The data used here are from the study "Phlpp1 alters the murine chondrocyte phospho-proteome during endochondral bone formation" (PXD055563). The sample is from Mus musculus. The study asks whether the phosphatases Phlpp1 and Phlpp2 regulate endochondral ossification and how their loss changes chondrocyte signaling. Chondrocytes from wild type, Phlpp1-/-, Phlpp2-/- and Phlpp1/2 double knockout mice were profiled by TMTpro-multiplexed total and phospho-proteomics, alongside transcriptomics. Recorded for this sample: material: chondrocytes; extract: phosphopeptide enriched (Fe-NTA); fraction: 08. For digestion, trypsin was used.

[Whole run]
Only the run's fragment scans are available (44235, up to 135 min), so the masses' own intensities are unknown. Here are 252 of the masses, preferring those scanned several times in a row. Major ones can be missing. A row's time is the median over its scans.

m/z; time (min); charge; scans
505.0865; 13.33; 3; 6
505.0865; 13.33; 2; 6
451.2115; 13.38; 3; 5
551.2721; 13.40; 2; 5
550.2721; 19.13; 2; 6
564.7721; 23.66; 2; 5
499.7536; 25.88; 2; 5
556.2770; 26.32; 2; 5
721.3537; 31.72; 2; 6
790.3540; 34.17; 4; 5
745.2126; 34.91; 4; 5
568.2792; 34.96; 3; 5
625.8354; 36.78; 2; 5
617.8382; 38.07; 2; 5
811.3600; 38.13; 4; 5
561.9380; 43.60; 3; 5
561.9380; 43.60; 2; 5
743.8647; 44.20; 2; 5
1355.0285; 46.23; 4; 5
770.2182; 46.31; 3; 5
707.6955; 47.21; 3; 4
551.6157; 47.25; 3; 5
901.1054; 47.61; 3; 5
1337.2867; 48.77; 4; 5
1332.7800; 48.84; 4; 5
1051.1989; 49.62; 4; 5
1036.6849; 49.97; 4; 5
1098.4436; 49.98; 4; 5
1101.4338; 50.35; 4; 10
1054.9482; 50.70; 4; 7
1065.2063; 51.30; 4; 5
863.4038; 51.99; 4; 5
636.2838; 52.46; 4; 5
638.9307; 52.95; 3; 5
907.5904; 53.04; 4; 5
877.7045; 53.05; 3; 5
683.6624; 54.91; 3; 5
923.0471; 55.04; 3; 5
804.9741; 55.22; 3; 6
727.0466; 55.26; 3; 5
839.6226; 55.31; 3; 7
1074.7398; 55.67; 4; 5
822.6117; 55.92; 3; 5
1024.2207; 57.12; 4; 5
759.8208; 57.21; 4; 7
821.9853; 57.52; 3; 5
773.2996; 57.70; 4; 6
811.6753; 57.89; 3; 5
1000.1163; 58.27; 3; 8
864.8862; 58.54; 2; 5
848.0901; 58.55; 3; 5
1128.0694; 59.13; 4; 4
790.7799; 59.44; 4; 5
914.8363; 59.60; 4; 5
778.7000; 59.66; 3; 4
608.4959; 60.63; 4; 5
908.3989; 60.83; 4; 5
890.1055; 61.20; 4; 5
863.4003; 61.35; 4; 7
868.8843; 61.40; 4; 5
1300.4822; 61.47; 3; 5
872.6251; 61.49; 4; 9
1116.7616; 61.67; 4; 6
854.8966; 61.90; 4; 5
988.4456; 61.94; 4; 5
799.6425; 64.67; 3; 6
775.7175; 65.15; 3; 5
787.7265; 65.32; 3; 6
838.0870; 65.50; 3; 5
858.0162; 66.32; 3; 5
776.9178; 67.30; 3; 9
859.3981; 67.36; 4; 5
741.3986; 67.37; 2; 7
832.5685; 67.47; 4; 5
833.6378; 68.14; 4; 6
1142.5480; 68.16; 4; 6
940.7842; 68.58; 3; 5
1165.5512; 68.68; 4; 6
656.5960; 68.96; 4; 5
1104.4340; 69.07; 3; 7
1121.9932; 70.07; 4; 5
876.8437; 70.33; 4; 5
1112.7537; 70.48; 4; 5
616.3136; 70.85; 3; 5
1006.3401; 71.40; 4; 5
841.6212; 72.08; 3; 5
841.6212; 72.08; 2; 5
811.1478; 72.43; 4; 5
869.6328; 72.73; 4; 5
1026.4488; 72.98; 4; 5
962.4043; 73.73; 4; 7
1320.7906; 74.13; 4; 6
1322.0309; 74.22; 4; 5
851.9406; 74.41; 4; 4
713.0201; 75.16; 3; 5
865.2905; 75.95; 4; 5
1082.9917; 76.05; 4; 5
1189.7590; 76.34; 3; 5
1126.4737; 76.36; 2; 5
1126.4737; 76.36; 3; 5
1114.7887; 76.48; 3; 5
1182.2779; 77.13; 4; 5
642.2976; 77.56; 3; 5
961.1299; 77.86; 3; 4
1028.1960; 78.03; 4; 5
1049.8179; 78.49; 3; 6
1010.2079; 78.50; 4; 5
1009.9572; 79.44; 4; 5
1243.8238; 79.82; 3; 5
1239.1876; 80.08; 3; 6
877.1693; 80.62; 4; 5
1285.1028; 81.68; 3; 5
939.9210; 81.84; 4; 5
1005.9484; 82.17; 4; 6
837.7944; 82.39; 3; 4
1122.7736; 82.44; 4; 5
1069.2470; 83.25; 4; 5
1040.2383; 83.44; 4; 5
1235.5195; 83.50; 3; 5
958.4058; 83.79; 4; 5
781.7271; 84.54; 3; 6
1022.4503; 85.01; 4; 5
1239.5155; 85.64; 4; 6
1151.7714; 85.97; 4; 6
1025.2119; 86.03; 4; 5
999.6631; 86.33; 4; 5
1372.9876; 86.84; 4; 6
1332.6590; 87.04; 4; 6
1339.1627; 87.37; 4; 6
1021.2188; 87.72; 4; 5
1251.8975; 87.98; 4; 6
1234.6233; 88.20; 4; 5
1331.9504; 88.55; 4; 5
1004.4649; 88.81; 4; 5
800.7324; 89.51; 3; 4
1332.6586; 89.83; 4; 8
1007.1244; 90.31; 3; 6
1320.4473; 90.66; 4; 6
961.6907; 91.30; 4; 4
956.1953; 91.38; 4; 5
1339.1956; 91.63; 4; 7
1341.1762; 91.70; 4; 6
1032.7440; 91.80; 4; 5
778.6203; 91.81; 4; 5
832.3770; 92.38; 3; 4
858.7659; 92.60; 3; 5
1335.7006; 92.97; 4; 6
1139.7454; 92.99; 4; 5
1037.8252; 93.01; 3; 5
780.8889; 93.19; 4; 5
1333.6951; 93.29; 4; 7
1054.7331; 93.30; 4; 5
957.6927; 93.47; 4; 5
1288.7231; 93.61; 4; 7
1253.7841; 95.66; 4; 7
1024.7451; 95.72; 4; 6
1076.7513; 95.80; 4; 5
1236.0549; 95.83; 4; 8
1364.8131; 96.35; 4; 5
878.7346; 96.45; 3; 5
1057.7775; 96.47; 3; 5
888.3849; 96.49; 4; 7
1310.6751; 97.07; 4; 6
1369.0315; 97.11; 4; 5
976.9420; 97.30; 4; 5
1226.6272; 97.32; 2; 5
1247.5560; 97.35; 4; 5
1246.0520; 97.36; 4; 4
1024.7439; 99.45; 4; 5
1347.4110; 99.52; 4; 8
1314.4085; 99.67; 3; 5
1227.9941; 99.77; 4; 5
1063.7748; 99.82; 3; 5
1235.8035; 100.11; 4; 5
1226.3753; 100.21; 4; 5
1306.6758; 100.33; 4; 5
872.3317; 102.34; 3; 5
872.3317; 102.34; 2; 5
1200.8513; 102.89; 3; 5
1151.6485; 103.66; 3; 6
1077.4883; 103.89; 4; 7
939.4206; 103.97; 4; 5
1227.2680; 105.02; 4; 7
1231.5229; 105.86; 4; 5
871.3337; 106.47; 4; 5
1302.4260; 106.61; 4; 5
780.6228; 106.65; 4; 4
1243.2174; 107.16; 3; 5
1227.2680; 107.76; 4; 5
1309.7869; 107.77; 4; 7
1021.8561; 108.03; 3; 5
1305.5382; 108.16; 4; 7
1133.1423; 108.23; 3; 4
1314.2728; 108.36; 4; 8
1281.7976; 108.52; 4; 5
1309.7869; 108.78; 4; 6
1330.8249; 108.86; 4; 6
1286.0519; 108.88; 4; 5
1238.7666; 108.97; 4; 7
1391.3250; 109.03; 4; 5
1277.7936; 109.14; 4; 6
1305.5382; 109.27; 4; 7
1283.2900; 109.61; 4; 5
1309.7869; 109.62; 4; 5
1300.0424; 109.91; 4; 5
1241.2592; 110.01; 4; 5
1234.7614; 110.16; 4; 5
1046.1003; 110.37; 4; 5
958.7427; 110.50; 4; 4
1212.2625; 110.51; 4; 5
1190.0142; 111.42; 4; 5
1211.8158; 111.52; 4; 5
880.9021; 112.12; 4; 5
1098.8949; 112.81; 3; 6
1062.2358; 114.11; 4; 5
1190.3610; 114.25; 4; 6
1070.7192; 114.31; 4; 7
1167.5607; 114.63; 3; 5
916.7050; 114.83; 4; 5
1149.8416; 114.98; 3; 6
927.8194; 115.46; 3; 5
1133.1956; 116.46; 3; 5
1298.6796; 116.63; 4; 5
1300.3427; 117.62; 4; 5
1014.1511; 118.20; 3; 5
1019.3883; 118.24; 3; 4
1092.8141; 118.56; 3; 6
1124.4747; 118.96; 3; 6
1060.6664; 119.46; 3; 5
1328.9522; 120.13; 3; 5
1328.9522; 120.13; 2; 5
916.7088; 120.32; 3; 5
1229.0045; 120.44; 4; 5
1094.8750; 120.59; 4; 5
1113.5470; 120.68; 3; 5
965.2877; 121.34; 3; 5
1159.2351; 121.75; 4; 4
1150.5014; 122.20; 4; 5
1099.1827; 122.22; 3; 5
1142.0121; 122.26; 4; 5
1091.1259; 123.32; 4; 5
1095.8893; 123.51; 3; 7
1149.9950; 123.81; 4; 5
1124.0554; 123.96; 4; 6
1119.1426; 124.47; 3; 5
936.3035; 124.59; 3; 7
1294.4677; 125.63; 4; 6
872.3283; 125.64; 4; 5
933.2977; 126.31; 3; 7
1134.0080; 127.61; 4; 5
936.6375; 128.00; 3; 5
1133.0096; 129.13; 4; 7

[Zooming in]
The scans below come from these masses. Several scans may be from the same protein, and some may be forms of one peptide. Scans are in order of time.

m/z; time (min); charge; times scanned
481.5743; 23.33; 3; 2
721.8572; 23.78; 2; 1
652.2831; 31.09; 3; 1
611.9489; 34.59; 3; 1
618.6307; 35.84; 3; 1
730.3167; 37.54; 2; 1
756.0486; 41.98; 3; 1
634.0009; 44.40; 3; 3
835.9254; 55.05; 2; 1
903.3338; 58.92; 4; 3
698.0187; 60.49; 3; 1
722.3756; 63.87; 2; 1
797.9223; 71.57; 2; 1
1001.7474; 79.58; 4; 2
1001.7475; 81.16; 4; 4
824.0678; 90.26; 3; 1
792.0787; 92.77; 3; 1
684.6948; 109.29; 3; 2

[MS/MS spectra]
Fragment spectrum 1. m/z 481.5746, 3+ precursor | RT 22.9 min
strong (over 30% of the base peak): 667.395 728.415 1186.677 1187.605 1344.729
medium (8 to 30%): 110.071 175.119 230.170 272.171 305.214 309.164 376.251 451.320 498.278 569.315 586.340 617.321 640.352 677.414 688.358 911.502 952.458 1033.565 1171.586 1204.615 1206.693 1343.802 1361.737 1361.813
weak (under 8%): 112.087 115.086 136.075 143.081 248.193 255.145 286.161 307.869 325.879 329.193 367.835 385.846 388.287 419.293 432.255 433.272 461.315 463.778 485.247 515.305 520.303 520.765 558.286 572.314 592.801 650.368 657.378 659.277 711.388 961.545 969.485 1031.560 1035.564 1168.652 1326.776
Best match: (+304.21)-AGS(+79.97)DAAASRPR (99%)
Fragment annotation:
- y1, 175.119
- y2, 272.171
- y4, 515.305
- y5, 586.340
- y6, 657.378
- y6^2, 329.193
- y7, 728.415
- b1, 376.251
- b2, 433.272
- y2-NH3, 255.145
- y4-NH3, 498.278
- y5-NH3, 569.315
- y6-NH3, 640.352
- y7-NH3, 711.388
- y10-H3PO4, 969.485
- y10-H3PO4^2, 485.247
- b4-H3PO4, 617.321
- b5-H3PO4, 688.358
- immonium R-NH3, 112.087
- cleaved tag, 305.214

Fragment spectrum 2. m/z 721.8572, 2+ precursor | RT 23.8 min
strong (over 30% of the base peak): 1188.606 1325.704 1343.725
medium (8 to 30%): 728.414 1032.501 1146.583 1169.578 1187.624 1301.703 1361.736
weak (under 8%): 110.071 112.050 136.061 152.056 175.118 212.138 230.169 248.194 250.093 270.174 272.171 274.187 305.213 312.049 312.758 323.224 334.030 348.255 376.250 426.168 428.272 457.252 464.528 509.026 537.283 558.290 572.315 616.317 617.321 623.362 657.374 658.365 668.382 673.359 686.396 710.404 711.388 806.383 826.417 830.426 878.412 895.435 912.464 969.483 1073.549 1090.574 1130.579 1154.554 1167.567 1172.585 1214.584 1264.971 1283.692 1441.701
Same neutral mass as scan 1, at another charge. Recurring here: that scan's b1, y1, y2, y6 and y7.
Best match: (+304.21)-AGS(+79.97)DAAASRPR (90%)
Fragment annotation:
- y1, 175.118
- y2, 272.171
- y3, 428.272
- y6, 657.374
- y7, 728.414
- b1, 376.250
- y7-H2O, 710.404
- y7-NH3, 711.388
- y8-NH3, 826.417
- y9-H3PO4, 912.464
- y10-H3PO4, 969.483
- b4-H3PO4, 617.321
- b7-H3PO4, 830.426
- b9-H3PO4^2, 537.283
- a1, 348.255
- cleaved tag, 305.213

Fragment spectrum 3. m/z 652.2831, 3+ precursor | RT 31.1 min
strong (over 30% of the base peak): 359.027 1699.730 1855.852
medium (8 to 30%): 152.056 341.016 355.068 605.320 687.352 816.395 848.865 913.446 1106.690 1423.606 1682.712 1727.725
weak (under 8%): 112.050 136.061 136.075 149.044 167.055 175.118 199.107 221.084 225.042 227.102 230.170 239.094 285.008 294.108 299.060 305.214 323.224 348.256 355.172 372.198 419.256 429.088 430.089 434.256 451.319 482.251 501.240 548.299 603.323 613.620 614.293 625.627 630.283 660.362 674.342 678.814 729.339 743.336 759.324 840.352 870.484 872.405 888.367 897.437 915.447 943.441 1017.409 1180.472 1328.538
Best match: (+304.21)-ESRYEEEEEQS(+79.97)R (90%)
Fragment annotation:
- y1, 175.118
- b1, 434.256
- b7^2, 614.293
- b8^2, 678.814
- b9^2, 743.336
- y3-H3PO4, 372.198
- y4-H3PO4, 501.240
- y5-H3PO4, 630.283
- y6-H3PO4, 759.324
- y7-H3PO4, 888.367
- y8-H3PO4, 1017.409
- y9-H3PO4, 1180.472
- y11-H3PO4, 1423.606
- b3-NH3, 660.362
- immonium Y, 136.075
- cleaved tag, 305.214

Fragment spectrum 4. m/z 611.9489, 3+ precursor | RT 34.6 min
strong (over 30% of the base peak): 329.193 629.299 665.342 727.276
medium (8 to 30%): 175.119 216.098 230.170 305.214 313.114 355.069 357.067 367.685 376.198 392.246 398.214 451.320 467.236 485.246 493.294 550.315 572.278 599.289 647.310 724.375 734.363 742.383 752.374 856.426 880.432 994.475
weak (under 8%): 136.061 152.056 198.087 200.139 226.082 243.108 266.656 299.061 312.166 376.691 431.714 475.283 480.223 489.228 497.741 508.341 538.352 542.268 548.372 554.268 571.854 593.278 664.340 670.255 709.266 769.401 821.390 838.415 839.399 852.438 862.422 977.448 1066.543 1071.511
Best match: (+304.21)-STGDSQNLGSSS(+79.97)PGR (98%)
Fragment annotation:
- y1, 175.119
- y3, 329.193
- y6, 670.255
- y7, 727.276
- b1, 392.246
- b2, 493.294
- b3, 550.315
- b4, 665.342
- b5, 752.374
- b6, 880.432
- b7, 994.475
- y3-NH3, 312.166
- y4-H3PO4, 398.214
- y5-H3PO4, 485.246
- y6-H3PO4, 572.278
- y7-H3PO4, 629.299
- y7-H2O, 709.266
- y8-H3PO4, 742.383
- y9-H3PO4, 856.426
- y11-H3PO4, 1071.511
- b2-H2O, 475.283
- b5-H2O, 734.363
- b6-H2O, 862.422
- b7-NH3, 977.448
- a5, 724.375
- a6, 852.438
- internal SQ-H2O, 198.087
- internal SQ, 216.098
- internal QN, 243.108
- cleaved tag, 305.214

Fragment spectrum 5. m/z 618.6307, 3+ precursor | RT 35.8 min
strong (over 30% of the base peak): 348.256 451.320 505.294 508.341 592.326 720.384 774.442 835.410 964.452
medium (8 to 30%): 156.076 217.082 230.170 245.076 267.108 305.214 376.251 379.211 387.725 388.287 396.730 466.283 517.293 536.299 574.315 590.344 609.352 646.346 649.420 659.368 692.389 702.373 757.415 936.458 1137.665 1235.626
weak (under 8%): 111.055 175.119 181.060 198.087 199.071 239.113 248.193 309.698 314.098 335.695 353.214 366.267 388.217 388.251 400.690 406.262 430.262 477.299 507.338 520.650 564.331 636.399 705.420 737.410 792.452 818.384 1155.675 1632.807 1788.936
Best match: (+304.21)-AESQN(+0.98)ES(+79.97)SQGK(+304.21) (90%)
Fragment annotation:
- y1, 451.320
- y2, 508.341
- y3, 636.399
- b1, 376.251
- b2, 505.294
- b3, 592.326
- b4, 720.384
- b5, 835.410
- b6, 964.452
- y4-H2O, 705.420
- y4-H2O^2, 353.214
- y5-H3PO4, 792.452
- y5-H3PO4^2, 396.730
- b3-H2O, 574.315
- b4-H2O, 702.373
- b5-NH3, 818.384
- a1, 348.256
- a2, 477.299
- a3, 564.331
- a4, 692.389
- a6, 936.458
- internal ES-H2O, 199.071
- internal ES, 217.082
- internal N(+0.98)E, 245.076
- cleaved tag, 305.214

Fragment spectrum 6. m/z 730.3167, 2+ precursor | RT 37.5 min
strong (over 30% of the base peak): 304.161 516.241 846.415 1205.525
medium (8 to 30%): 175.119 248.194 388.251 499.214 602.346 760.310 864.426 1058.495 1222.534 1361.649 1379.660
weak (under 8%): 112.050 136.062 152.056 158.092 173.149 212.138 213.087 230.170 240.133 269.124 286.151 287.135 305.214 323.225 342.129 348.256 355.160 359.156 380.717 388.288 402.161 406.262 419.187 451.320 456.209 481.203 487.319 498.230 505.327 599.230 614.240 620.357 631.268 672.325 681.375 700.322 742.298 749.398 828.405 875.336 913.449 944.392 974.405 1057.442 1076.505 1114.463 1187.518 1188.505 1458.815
Best match: (+304.21)-T(+79.97)VDEDPDER (99%)
Fragment annotation:
- y1, 175.119
- y2, 304.161
- y3, 419.187
- y4, 516.241
- y5, 631.268
- y6, 760.310
- y7, 875.336
- y8, 974.405
- b3, 700.322
- b5, 944.392
- y1-NH3, 158.092
- y2-H2O, 286.151
- y2-NH3, 287.135
- y3-NH3, 402.161
- y4-H2O, 498.230
- y4-NH3, 499.214
- y5-NH3, 614.240
- y6-H2O, 742.298
- b2-H3PO4, 487.319
- b3-H3PO4, 602.346
- b5-H3PO4, 846.415
- b7-H3PO4, 1058.495
- a3, 672.325
- internal DP, 213.087
- internal EDP, 342.129
- cleaved tag, 305.214

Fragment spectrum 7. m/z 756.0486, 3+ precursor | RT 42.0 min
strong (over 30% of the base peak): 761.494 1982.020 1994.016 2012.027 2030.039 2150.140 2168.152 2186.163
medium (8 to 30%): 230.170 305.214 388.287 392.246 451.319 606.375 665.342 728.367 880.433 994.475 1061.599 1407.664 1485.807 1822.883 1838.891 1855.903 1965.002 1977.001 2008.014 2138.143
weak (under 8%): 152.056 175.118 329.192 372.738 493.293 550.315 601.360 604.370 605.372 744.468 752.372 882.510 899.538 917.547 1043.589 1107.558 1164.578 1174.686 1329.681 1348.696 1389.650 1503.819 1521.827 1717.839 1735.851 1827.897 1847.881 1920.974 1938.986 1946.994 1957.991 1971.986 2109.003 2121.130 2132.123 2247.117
Relative to scan 4, the neutral mass is about 432.30 Da heavier. The peaks in common include scan 4's b1, b2, b3, b4, b5, b6 and b7. Shifted by that mass: scan 4's y3 to 761.494 (y4 here).
Best match: (+304.21)-STGDSQNLGSSS(+79.97)PGRK(+304.21) (85%); or (+304.21)-STGDSQNLGSS(+79.97)SPGRK(+304.21) (10%)
These differ only in where the modification sits.
Fragment annotation for the leading candidate:
- y1, 451.319
- y4, 761.494
- b1, 392.246
- b2, 493.293
- b3, 550.315
- b4, 665.342
- b5, 752.372
- b6, 880.433
- b7, 994.475
- b8, 1107.558
- b9, 1164.578
- y4-NH3, 744.468
- y4-NH3^2, 372.738
- y6-H3PO4, 917.547
- y8-H3PO4, 1061.599
- y9-H3PO4, 1174.686
- y12-H3PO4, 1503.819
- b12-H3PO4, 1407.664
- b15-H3PO4, 1717.839
- cleaved tag, 305.214

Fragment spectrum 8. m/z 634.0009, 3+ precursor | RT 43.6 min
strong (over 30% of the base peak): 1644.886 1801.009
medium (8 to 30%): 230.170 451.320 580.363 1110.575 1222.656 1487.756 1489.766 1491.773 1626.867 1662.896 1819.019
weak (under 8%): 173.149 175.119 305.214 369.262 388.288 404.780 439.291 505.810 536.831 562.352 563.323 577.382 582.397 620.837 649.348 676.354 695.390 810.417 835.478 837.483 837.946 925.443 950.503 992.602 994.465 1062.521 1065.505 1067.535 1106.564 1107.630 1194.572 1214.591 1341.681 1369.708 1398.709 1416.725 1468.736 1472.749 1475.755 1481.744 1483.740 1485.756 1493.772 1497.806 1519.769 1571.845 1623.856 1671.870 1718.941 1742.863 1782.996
Best match: (+304.21)-K(+304.21)AS(+79.97)DDDEK(+304.21) (99%)
Fragment annotation:
- y1, 451.320
- y2, 580.363
- y3, 695.390
- y4, 810.417
- y5, 925.443
- b1^2, 369.262
- b2^2, 404.780
- y2-H2O, 562.352
- y6-H3PO4, 994.465
- y7-H3PO4, 1065.505
- b3-H3PO4^2, 439.291
- b4-H3PO4, 992.602
- b5-H3PO4, 1107.630
- b6-H3PO4, 1222.656
- b7-H3PO4^2, 676.354
- precursor^2, 950.503
- cleaved tag, 305.214

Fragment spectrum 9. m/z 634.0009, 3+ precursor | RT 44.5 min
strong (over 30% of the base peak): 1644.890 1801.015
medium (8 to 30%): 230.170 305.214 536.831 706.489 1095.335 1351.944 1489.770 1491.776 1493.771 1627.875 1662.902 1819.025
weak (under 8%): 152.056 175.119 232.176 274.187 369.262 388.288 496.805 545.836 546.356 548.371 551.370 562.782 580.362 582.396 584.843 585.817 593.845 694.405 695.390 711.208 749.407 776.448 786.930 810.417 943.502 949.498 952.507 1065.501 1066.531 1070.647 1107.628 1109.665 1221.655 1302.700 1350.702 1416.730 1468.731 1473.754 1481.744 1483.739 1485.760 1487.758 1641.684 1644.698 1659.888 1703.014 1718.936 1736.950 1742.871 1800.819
Same precursor as scan 8. The peaks in common include scan 8's b1^2, y2, y3 and y4.
Best match: (+304.21)-K(+304.21)AS(+79.97)DDDEK(+304.21) (90%)
Fragment annotation:
- y2, 580.362
- y3, 695.390
- y4, 810.417
- b1^2, 369.262
- y7-H3PO4, 1065.501
- b4-H3PO4^2, 496.805
- b5-H3PO4, 1107.628
- cleaved tag, 305.214

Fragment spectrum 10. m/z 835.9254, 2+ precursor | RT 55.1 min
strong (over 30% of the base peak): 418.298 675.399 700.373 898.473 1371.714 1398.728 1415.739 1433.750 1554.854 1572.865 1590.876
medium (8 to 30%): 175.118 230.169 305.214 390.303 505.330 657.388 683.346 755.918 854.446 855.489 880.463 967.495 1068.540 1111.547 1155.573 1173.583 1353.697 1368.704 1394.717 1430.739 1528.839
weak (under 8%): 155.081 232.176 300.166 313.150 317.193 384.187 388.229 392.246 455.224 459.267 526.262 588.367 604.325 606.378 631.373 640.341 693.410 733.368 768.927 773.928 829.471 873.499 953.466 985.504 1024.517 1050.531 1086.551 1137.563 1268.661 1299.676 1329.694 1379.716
Best match: (+304.21)-LSTS(+79.97)PTPGSAAAAR (95%)
Fragment annotation:
- y1, 175.118
- y3, 317.193
- y4, 388.229
- y5, 459.267
- y8, 700.373
- y10, 898.473
- b1, 418.298
- b2, 505.330
- b3, 606.378
- y3-NH3, 300.166
- y8-NH3, 683.346
- y10-H2O, 880.463
- y11-H3PO4, 967.495
- y13-H3PO4, 1155.573
- b3-H2O, 588.367
- b4-H3PO4, 675.399
- b6-H3PO4, 873.499
- b6-H2O, 953.466
- a1, 390.303
- internal PGSA, 313.150
- internal PGSAA, 384.187
- internal PGSAAA, 455.224
- cleaved tag, 305.214

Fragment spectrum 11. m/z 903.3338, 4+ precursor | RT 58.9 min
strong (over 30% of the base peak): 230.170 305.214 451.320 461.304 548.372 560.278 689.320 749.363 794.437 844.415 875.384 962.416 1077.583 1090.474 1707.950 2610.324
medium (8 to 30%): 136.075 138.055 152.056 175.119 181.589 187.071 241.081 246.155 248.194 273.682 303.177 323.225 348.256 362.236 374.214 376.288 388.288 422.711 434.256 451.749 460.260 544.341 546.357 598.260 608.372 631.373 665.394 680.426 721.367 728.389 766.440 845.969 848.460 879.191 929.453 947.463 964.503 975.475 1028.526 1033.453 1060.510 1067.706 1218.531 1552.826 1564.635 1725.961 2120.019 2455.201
Best match: unidentified

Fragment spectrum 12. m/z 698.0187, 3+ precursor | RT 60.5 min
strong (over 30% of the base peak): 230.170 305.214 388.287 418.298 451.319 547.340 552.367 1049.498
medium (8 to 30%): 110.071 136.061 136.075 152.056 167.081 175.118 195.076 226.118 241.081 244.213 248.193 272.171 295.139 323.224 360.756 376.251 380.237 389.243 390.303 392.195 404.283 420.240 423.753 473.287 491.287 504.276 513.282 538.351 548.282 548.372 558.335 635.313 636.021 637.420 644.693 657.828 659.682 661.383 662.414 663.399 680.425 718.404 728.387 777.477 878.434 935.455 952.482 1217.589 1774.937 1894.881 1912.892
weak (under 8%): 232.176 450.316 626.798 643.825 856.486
Best match: (+304.21)-LENGC(+57.02)GNVS(+79.97)PQTK(+304.21) (99%)
Fragment annotation:
- y1, 451.319
- y2, 552.367
- y3, 680.425
- y4, 777.477
- y4^2, 389.243
- b1, 418.298
- b2, 547.340
- b3, 661.383
- b4, 718.404
- b5, 878.434
- b6, 935.455
- b7, 1049.498
- y3-H2O, 662.414
- y3-NH3, 663.399
- y4-H2O^2, 380.237
- y5-H3PO4^2, 423.753
- y6-H3PO4^2, 473.287
- b9-H3PO4, 1217.589
- a1, 390.303
- internal PQ, 226.118
- cleaved tag, 305.214

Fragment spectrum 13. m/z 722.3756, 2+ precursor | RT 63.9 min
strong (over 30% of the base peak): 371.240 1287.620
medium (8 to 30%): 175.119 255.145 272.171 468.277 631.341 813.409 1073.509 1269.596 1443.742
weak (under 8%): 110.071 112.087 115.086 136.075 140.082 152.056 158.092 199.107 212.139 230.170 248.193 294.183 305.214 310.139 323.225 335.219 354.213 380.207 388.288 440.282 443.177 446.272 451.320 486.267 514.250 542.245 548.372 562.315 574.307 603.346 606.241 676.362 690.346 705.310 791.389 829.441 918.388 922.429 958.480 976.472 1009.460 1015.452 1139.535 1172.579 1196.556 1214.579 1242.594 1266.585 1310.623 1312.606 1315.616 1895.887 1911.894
Best match: (+304.21)-YYPTEDVPR (99%)
Fragment annotation:
- y1, 175.119
- y2, 272.171
- y3, 371.240
- y4, 486.267
- y7, 813.409
- y8, 976.472
- b1, 468.277
- b2, 631.341
- b4, 829.441
- b5, 958.480
- b6, 1073.509
- b7, 1172.579
- y1-NH3, 158.092
- y2-NH3, 255.145
- y3-NH3, 354.213
- a1, 440.282
- a2, 603.346
- precursor, 1443.742
- internal PTED, 443.177
- internal PTEDV, 542.245
- immonium R-NH3, 112.087
- immonium Y, 136.075
- cleaved tag, 305.214

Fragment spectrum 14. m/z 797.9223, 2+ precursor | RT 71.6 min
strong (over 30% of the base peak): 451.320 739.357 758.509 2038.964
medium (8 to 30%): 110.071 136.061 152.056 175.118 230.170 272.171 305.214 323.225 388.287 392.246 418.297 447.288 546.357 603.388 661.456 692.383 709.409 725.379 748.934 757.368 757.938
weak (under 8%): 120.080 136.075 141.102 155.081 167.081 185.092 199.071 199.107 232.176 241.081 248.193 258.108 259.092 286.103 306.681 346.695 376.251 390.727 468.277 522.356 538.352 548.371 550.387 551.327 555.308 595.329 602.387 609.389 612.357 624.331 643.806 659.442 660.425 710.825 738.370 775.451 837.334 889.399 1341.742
Best match: (+304.21)-SYS(+79.97)DPPLK(+304.21) (99%)
Fragment annotation:
- y1, 451.320
- y3, 661.456
- y4, 758.509
- b1, 392.246
- b2, 555.308
- b4, 837.334
- b3-H3PO4, 624.331
- b4-H3PO4, 739.357
- precursor-H3PO4^2, 748.934
- immonium Y, 136.075
- cleaved tag, 305.214

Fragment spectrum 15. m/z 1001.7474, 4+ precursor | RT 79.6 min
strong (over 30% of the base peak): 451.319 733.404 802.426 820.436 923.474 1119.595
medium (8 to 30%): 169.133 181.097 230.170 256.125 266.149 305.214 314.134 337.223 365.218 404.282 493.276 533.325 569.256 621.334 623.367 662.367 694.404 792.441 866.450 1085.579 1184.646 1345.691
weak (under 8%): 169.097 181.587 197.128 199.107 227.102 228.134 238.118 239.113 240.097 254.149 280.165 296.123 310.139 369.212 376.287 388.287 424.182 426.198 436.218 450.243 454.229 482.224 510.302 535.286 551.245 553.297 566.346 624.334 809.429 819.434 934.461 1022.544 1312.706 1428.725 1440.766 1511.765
Best match: (+304.21)-VEEASPPAVQQPTDPASPTVATT(+79.97)PEPVGGDAGDK(+304.21) (50%); or (+304.21)-VEEASPPAVQQPTDPAS(+79.97)PTVATTPEPVGGDAGDK(+304.21) (35%); or none of these (15%)
These differ only in where the modification sits.
Fragment annotation for the leading candidate:
- y1, 451.319
- y2, 566.346
- y3, 623.367
- y4, 694.404
- y5, 809.429
- y6, 866.450
- y7, 923.474
- y8, 1022.544
- y9, 1119.595
- y11, 1345.691
- b1, 404.282
- b2, 533.325
- b3, 662.367
- b4, 733.404
- b5, 820.436
- b8, 1085.579
- b9, 1184.646
- b10, 1312.706
- b11, 1440.766
- y12-H3PO4, 1428.725
- b5-H2O, 802.426
- a1, 376.287
- a5, 792.441
- internal PA, 169.097
- internal PV-CO, 169.133
- internal PT-H2O, 181.097
- internal PV, 197.128
- internal PT, 199.107
- internal PE, 227.102
- internal VQ, 228.134
- internal PVG, 254.149
- internal PPA, 266.149
- internal PTD-H2O, 296.123
- internal PTD, 314.134
- internal PPAV, 365.218
- internal PTVA, 369.212
- internal PVGGD, 426.198
- internal PASPT, 454.229
- internal PTDPA, 482.224
- internal PPAVQ, 493.276
- internal PASPTV, 553.297
- internal PTDPAS, 569.256
- internal PPAVQQ, 621.334
- cleaved tag, 305.214

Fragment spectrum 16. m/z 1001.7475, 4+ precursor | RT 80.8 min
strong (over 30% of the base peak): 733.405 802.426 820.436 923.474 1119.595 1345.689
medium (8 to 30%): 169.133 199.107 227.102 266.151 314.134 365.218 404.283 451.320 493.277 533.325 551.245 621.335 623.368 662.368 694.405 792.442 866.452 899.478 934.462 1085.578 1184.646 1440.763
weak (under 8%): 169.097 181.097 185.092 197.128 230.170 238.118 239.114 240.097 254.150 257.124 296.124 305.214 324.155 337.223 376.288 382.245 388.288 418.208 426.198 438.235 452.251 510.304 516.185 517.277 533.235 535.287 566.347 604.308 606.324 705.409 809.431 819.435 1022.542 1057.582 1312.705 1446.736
Best match: (+304.21)-VEEASPPAVQQPTDPAS(+79.97)PTVATTPEPVGGDAGDK(+304.21) (70%); or (+304.21)-VEEASPPAVQQPT(+79.97)DPASPTVATTPEPVGGDAGDK(+304.21) (10%); or (+304.21)-VEEASPPAVQQPTDPASPT(+79.97)VATTPEPVGGDAGDK(+304.21) (5%)
These differ only in where the modification sits.
Fragment annotation for the leading candidate:
- y1, 451.320
- y2, 566.347
- y3, 623.368
- y4, 694.405
- y5, 809.431
- y6, 866.452
- y7, 923.474
- y8, 1022.542
- y9, 1119.595
- y11, 1345.689
- y12, 1446.736
- b1, 404.283
- b2, 533.325
- b3, 662.368
- b4, 733.405
- b5, 820.436
- b8, 1085.578
- b9, 1184.646
- b10, 1312.705
- b11, 1440.763
- b5-H2O, 802.426
- b6-H2O, 899.478
- a1, 376.288
- a4, 705.409
- a5, 792.442
- a8, 1057.582
- internal PA, 169.097
- internal PV-CO, 169.133
- internal PT-H2O, 181.097
- internal SP, 185.092
- internal PV, 197.128
- internal PT, 199.107
- internal PE, 227.102
- internal PVG, 254.150
- internal QQ, 257.124
- internal PPA, 266.151
- internal PTD-H2O, 296.124
- internal PTD, 314.134
- internal PEP, 324.155
- internal PPAV, 365.218
- internal PVGGD, 426.198
- internal PPAVQ, 493.277
- internal PPAVQQ, 621.335
- cleaved tag, 305.214

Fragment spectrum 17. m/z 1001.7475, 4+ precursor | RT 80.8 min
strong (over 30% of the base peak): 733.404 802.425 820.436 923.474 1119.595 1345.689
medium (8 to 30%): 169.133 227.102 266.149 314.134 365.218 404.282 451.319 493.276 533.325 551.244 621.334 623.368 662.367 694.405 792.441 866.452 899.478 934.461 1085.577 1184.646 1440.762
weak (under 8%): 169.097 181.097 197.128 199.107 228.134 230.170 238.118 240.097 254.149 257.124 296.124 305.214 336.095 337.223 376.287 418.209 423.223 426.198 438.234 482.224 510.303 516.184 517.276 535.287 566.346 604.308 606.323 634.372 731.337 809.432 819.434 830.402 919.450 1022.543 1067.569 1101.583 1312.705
Best match: (+304.21)-VEEASPPAVQQPTDPAS(+79.97)PTVATTPEPVGGDAGDK(+304.21) (60%); or (+304.21)-VEEASPPAVQQPTDPASPTVATT(+79.97)PEPVGGDAGDK(+304.21) (15%); or (+304.21)-VEEASPPAVQQPT(+79.97)DPASPTVATTPEPVGGDAGDK(+304.21) (10%); or (+304.21)-VEEASPPAVQQPTDPASPT(+79.97)VATTPEPVGGDAGDK(+304.21) (5%)
These differ only in where the modification sits.
Fragment annotation for the leading candidate:
- y1, 451.319
- y2, 566.346
- y3, 623.368
- y4, 694.405
- y5, 809.432
- y6, 866.452
- y7, 923.474
- y8, 1022.543
- y9, 1119.595
- y11, 1345.689
- b1, 404.282
- b2, 533.325
- b3, 662.367
- b4, 733.404
- b5, 820.436
- b8, 1085.577
- b9, 1184.646
- b10, 1312.705
- b11, 1440.762
- y9-H2O, 1101.583
- b5-H2O, 802.425
- b6-H2O, 899.478
- b8-H2O, 1067.569
- a1, 376.287
- a3, 634.372
- a5, 792.441
- internal PA, 169.097
- internal PV-CO, 169.133
- internal PT-H2O, 181.097
- internal PV, 197.128
- internal PT, 199.107
- internal PE, 227.102
- internal VQ, 228.134
- internal PVG, 254.149
- internal QQ, 257.124
- internal PPA, 266.149
- internal PTD-H2O, 296.124
- internal PTD, 314.134
- internal PAS(+79.97), 336.095
- internal PPAV, 365.218
- internal PEPV, 423.223
- internal PVGGD, 426.198
- internal PTDPA, 482.224
- internal PPAVQ, 493.276
- internal PPAVQQ, 621.334
- cleaved tag, 305.214

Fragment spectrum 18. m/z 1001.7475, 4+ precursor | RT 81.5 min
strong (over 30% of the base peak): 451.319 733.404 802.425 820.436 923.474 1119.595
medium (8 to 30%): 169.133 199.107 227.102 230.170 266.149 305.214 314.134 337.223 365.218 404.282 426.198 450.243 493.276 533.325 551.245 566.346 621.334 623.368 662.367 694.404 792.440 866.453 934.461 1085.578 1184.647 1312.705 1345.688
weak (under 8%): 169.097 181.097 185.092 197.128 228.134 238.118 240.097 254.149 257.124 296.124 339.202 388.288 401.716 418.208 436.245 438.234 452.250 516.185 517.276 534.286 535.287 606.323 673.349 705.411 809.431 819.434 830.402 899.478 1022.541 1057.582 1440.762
Best match: (+304.21)-VEEASPPAVQQPTDPAS(+79.97)PTVATTPEPVGGDAGDK(+304.21) (60%); or (+304.21)-VEEASPPAVQQPTDPASPTVATT(+79.97)PEPVGGDAGDK(+304.21) (20%); or (+304.21)-VEEASPPAVQQPT(+79.97)DPASPTVATTPEPVGGDAGDK(+304.21) (10%); or (+304.21)-VEEASPPAVQQPTDPASPT(+79.97)VATTPEPVGGDAGDK(+304.21) (5%)
These differ only in where the modification sits.
Fragment annotation for the leading candidate:
- y1, 451.319
- y2, 566.346
- y3, 623.368
- y4, 694.404
- y5, 809.431
- y6, 866.453
- y7, 923.474
- y8, 1022.541
- y9, 1119.595
- y11, 1345.688
- y11^2, 673.349
- b1, 404.282
- b2, 533.325
- b3, 662.367
- b4, 733.404
- b5, 820.436
- b8, 1085.578
- b9, 1184.647
- b10, 1312.705
- b11, 1440.762
- b5-H2O, 802.425
- b6-H2O, 899.478
- a4, 705.411
- a5, 792.440
- a8, 1057.582
- internal PA, 169.097
- internal PV-CO, 169.133
- internal PT-H2O, 181.097
- internal SP, 185.092
- internal PV, 197.128
- internal PT, 199.107
- internal PE, 227.102
- internal VQ, 228.134
- internal PVG, 254.149
- internal QQ, 257.124
- internal PPA, 266.149
- internal PTD-H2O, 296.124
- internal PTD, 314.134
- internal PPAV, 365.218
- internal PVGGD, 426.198
- internal PPAVQ, 493.276
- internal PPAVQQ, 621.334
- cleaved tag, 305.214

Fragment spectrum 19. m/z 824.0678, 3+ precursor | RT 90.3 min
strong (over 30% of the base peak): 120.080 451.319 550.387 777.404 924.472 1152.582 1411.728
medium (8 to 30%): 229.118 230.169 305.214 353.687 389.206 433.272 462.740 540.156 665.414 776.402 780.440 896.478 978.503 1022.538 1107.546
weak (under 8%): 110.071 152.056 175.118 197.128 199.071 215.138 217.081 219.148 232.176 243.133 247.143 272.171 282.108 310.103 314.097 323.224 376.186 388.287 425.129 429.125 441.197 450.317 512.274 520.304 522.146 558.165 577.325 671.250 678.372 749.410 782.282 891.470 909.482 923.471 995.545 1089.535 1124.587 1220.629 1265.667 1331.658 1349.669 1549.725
Best match: (+304.21)-QSGEAFVELES(+79.97)EDDVK(+304.21) (99%)
Fragment annotation:
- y1, 451.319
- y2, 550.387
- y3, 665.414
- y4, 780.440
- y5, 909.482
- b1, 433.272
- b2, 520.304
- b3, 577.325
- b5, 777.404
- b6, 924.472
- b8, 1152.582
- b9, 1265.667
- y5-H2O, 891.470
- y6-H3PO4, 978.503
- y7-H3PO4, 1107.546
- y8-H3PO4, 1220.629
- y9-H3PO4, 1349.669
- a5, 749.410
- a6, 896.478
- a8, 1124.587
- internal EL-CO, 215.138
- internal FV-CO, 219.148
- internal VE, 229.118
- internal EL, 243.133
- internal FV, 247.143
- internal FVE, 376.186
- immonium F, 120.080
- cleaved tag, 305.214

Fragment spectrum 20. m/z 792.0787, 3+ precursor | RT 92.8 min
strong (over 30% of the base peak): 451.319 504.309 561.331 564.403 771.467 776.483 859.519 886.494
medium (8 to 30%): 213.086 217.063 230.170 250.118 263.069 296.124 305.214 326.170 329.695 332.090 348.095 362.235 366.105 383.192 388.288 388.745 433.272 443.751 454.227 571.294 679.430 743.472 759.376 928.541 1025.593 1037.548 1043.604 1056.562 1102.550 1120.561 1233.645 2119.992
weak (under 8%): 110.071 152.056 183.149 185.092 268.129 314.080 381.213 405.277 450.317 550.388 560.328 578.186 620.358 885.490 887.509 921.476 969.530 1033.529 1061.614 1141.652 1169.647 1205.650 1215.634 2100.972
Best match: (+304.21)-GAAGPLDM(+15.99)SLPST(+79.97)PDIK(+304.21) (85%); or (+304.21)-GAAGPLDM(+15.99)SLPS(+79.97)TPDIK(+304.21) (15%)
These differ only in where the modification sits.
Fragment annotation for the leading candidate:
- y1, 451.319
- y2, 564.403
- y3, 679.430
- y4, 776.483
- y4^2, 388.745
- y7^2, 571.294
- b1, 362.235
- b2, 433.272
- b3, 504.309
- b4, 561.331
- b6, 771.467
- b7, 886.494
- b8, 1033.529
- b9, 1120.561
- b10, 1233.645
- y5-H3PO4, 859.519
- y7-H3PO4, 1043.604
- b8-CH4SO, 969.530
- b9-CH4SO, 1056.562
- b9-H2O, 1102.550
- b10-CH4SO, 1169.647
- b10-H2O, 1215.634
- a2, 405.277
- a6, 743.472
- a10, 1205.650
- internal PS, 185.092
- internal PD, 213.086
- internal DM(+15.99), 263.069
- internal PLD, 326.170
- internal PST(+79.97)-H2O, 348.095
- internal PST(+79.97), 366.105
- internal GPLD, 383.192
- internal PST(+79.97)PD, 578.186
- cleaved tag, 305.214

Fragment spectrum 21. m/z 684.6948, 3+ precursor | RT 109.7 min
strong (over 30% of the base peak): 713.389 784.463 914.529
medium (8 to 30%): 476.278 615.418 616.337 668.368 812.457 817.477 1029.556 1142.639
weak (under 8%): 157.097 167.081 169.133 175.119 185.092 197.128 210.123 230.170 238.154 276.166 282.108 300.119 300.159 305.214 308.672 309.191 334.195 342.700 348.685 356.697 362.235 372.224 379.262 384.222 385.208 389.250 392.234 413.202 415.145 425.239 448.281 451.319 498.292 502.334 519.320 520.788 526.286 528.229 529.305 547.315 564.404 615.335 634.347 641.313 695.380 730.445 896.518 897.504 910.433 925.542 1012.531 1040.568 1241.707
Best match: (+304.21)-GNAS(+79.97)PVLDPSDLILTR (99%)
Fragment annotation:
- y1, 175.119
- y2, 276.166
- y3, 389.250
- y4, 502.334
- y5, 615.418
- y6, 730.445
- y7, 817.477
- y8, 914.529
- y9, 1029.556
- y10, 1142.639
- y11, 1241.707
- b1, 362.235
- b2, 476.278
- b3, 547.315
- b6, 910.433
- y3-NH3, 372.224
- y8-H2O, 896.518
- y8-NH3, 897.504
- y9-NH3, 1012.531
- b3-H2O, 529.305
- b4-H3PO4, 616.337
- b5-H3PO4, 713.389
- b6-H3PO4, 812.457
- b7-H3PO4, 925.542
- b8-H3PO4, 1040.568
- a2, 448.281
- a3, 519.320
- internal PS-CO, 157.097
- internal PS-H2O, 167.081
- internal PV-CO, 169.133
- internal PS, 185.092
- internal PV, 197.128
- internal DPS-H2O, 282.108
- internal DPS, 300.119
- internal LDPS, 413.202
- internal DPSD, 415.145
- internal PVLD, 425.239
- internal PSDLI, 526.286
- cleaved tag, 305.214

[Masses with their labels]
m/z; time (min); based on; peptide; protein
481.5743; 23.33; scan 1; (+304.21)-AGS(+79.97)DAAASRPR; Rpl6
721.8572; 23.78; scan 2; (+304.21)-AGS(+79.97)DAAASRPR; Rpl6
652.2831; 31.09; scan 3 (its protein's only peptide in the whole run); (+304.21)-ESRYEEEEEQS(+79.97)R; Supt16h (rests on one peptide)
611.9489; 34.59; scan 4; (+304.21)-STGDSQNLGSSS(+79.97)PGR; Gas7
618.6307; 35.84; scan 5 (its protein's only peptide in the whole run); (+304.21)-AESQN(+0.98)ES(+79.97)SQGK(+304.21); Tlk1 (rests on one peptide)
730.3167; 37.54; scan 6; (+304.21)-T(+79.97)VDEDPDER; Atf7
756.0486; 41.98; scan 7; (+304.21)-STGDSQNLGSSS(+79.97)PGRK(+304.21) (site uncertain); Gas7
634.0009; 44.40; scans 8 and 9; (+304.21)-K(+304.21)AS(+79.97)DDDEK(+304.21); Atf7
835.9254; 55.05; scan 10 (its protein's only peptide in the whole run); (+304.21)-LSTS(+79.97)PTPGSAAAAR; Tlk1 (rests on one peptide)
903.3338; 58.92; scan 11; unknown; -
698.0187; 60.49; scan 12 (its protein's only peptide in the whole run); (+304.21)-LENGC(+57.02)GNVS(+79.97)PQTK(+304.21); Rapgef3 (rests on one peptide)
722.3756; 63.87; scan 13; (+304.21)-YYPTEDVPR; Rpl6
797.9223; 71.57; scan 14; (+304.21)-SYS(+79.97)DPPLK(+304.21); Hnrnpf
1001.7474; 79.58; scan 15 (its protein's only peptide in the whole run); (+304.21)-VEEASPPAVQQPTDPASPTVATT(+79.97)PEPVGGDAGDK(+304.21) (site uncertain); Dnmt3a (rests on one peptide)
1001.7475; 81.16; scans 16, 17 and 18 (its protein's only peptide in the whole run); (+304.21)-VEEASPPAVQQPTDPAS(+79.97)PTVATTPEPVGGDAGDK(+304.21) (site uncertain); Dnmt3a (rests on one peptide)
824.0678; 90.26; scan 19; (+304.21)-QSGEAFVELES(+79.97)EDDVK(+304.21); Hnrnpf
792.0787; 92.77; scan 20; (+304.21)-GAAGPLDM(+15.99)SLPST(+79.97)PDIK(+304.21) (site uncertain); Atf7
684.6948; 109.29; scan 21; (+304.21)-GNAS(+79.97)PVLDPSDLILTR; Gpn1

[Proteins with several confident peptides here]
- Scans 1, 2 and 13: 2 peptides of Large ribosomal subunit protein eL6 (Rpl6, P47911). These scans cover residues 19-29 and 123-131 of its 296 residues.
- Scans 4 and 7: 2 peptides of Growth arrest-specific protein 7 (Gas7, Q60780). These scans cover residues 97-112 of its 421 residues.
- Scans 5 and 10: 2 peptides of Serine/threonine-protein kinase tousled-like 1 (Tlk1, Q8C0V0). These scans cover residues 19-32 and 127-137 of its 766 residues.
- Scans 6, 8, 9 and 20: 3 peptides of Cyclic AMP-dependent transcription factor ATF-7 (Atf7, Q3TZR9). These scans cover residues 80-87, 89-105 and 326-334 of its 483 residues.
- Scans 14 and 19: 2 peptides of Heterogeneous nuclear ribonucleoprotein F (Hnrnpf, Q9Z2X1). These scans cover residues 53-68 and 193-200 of its 415 residues.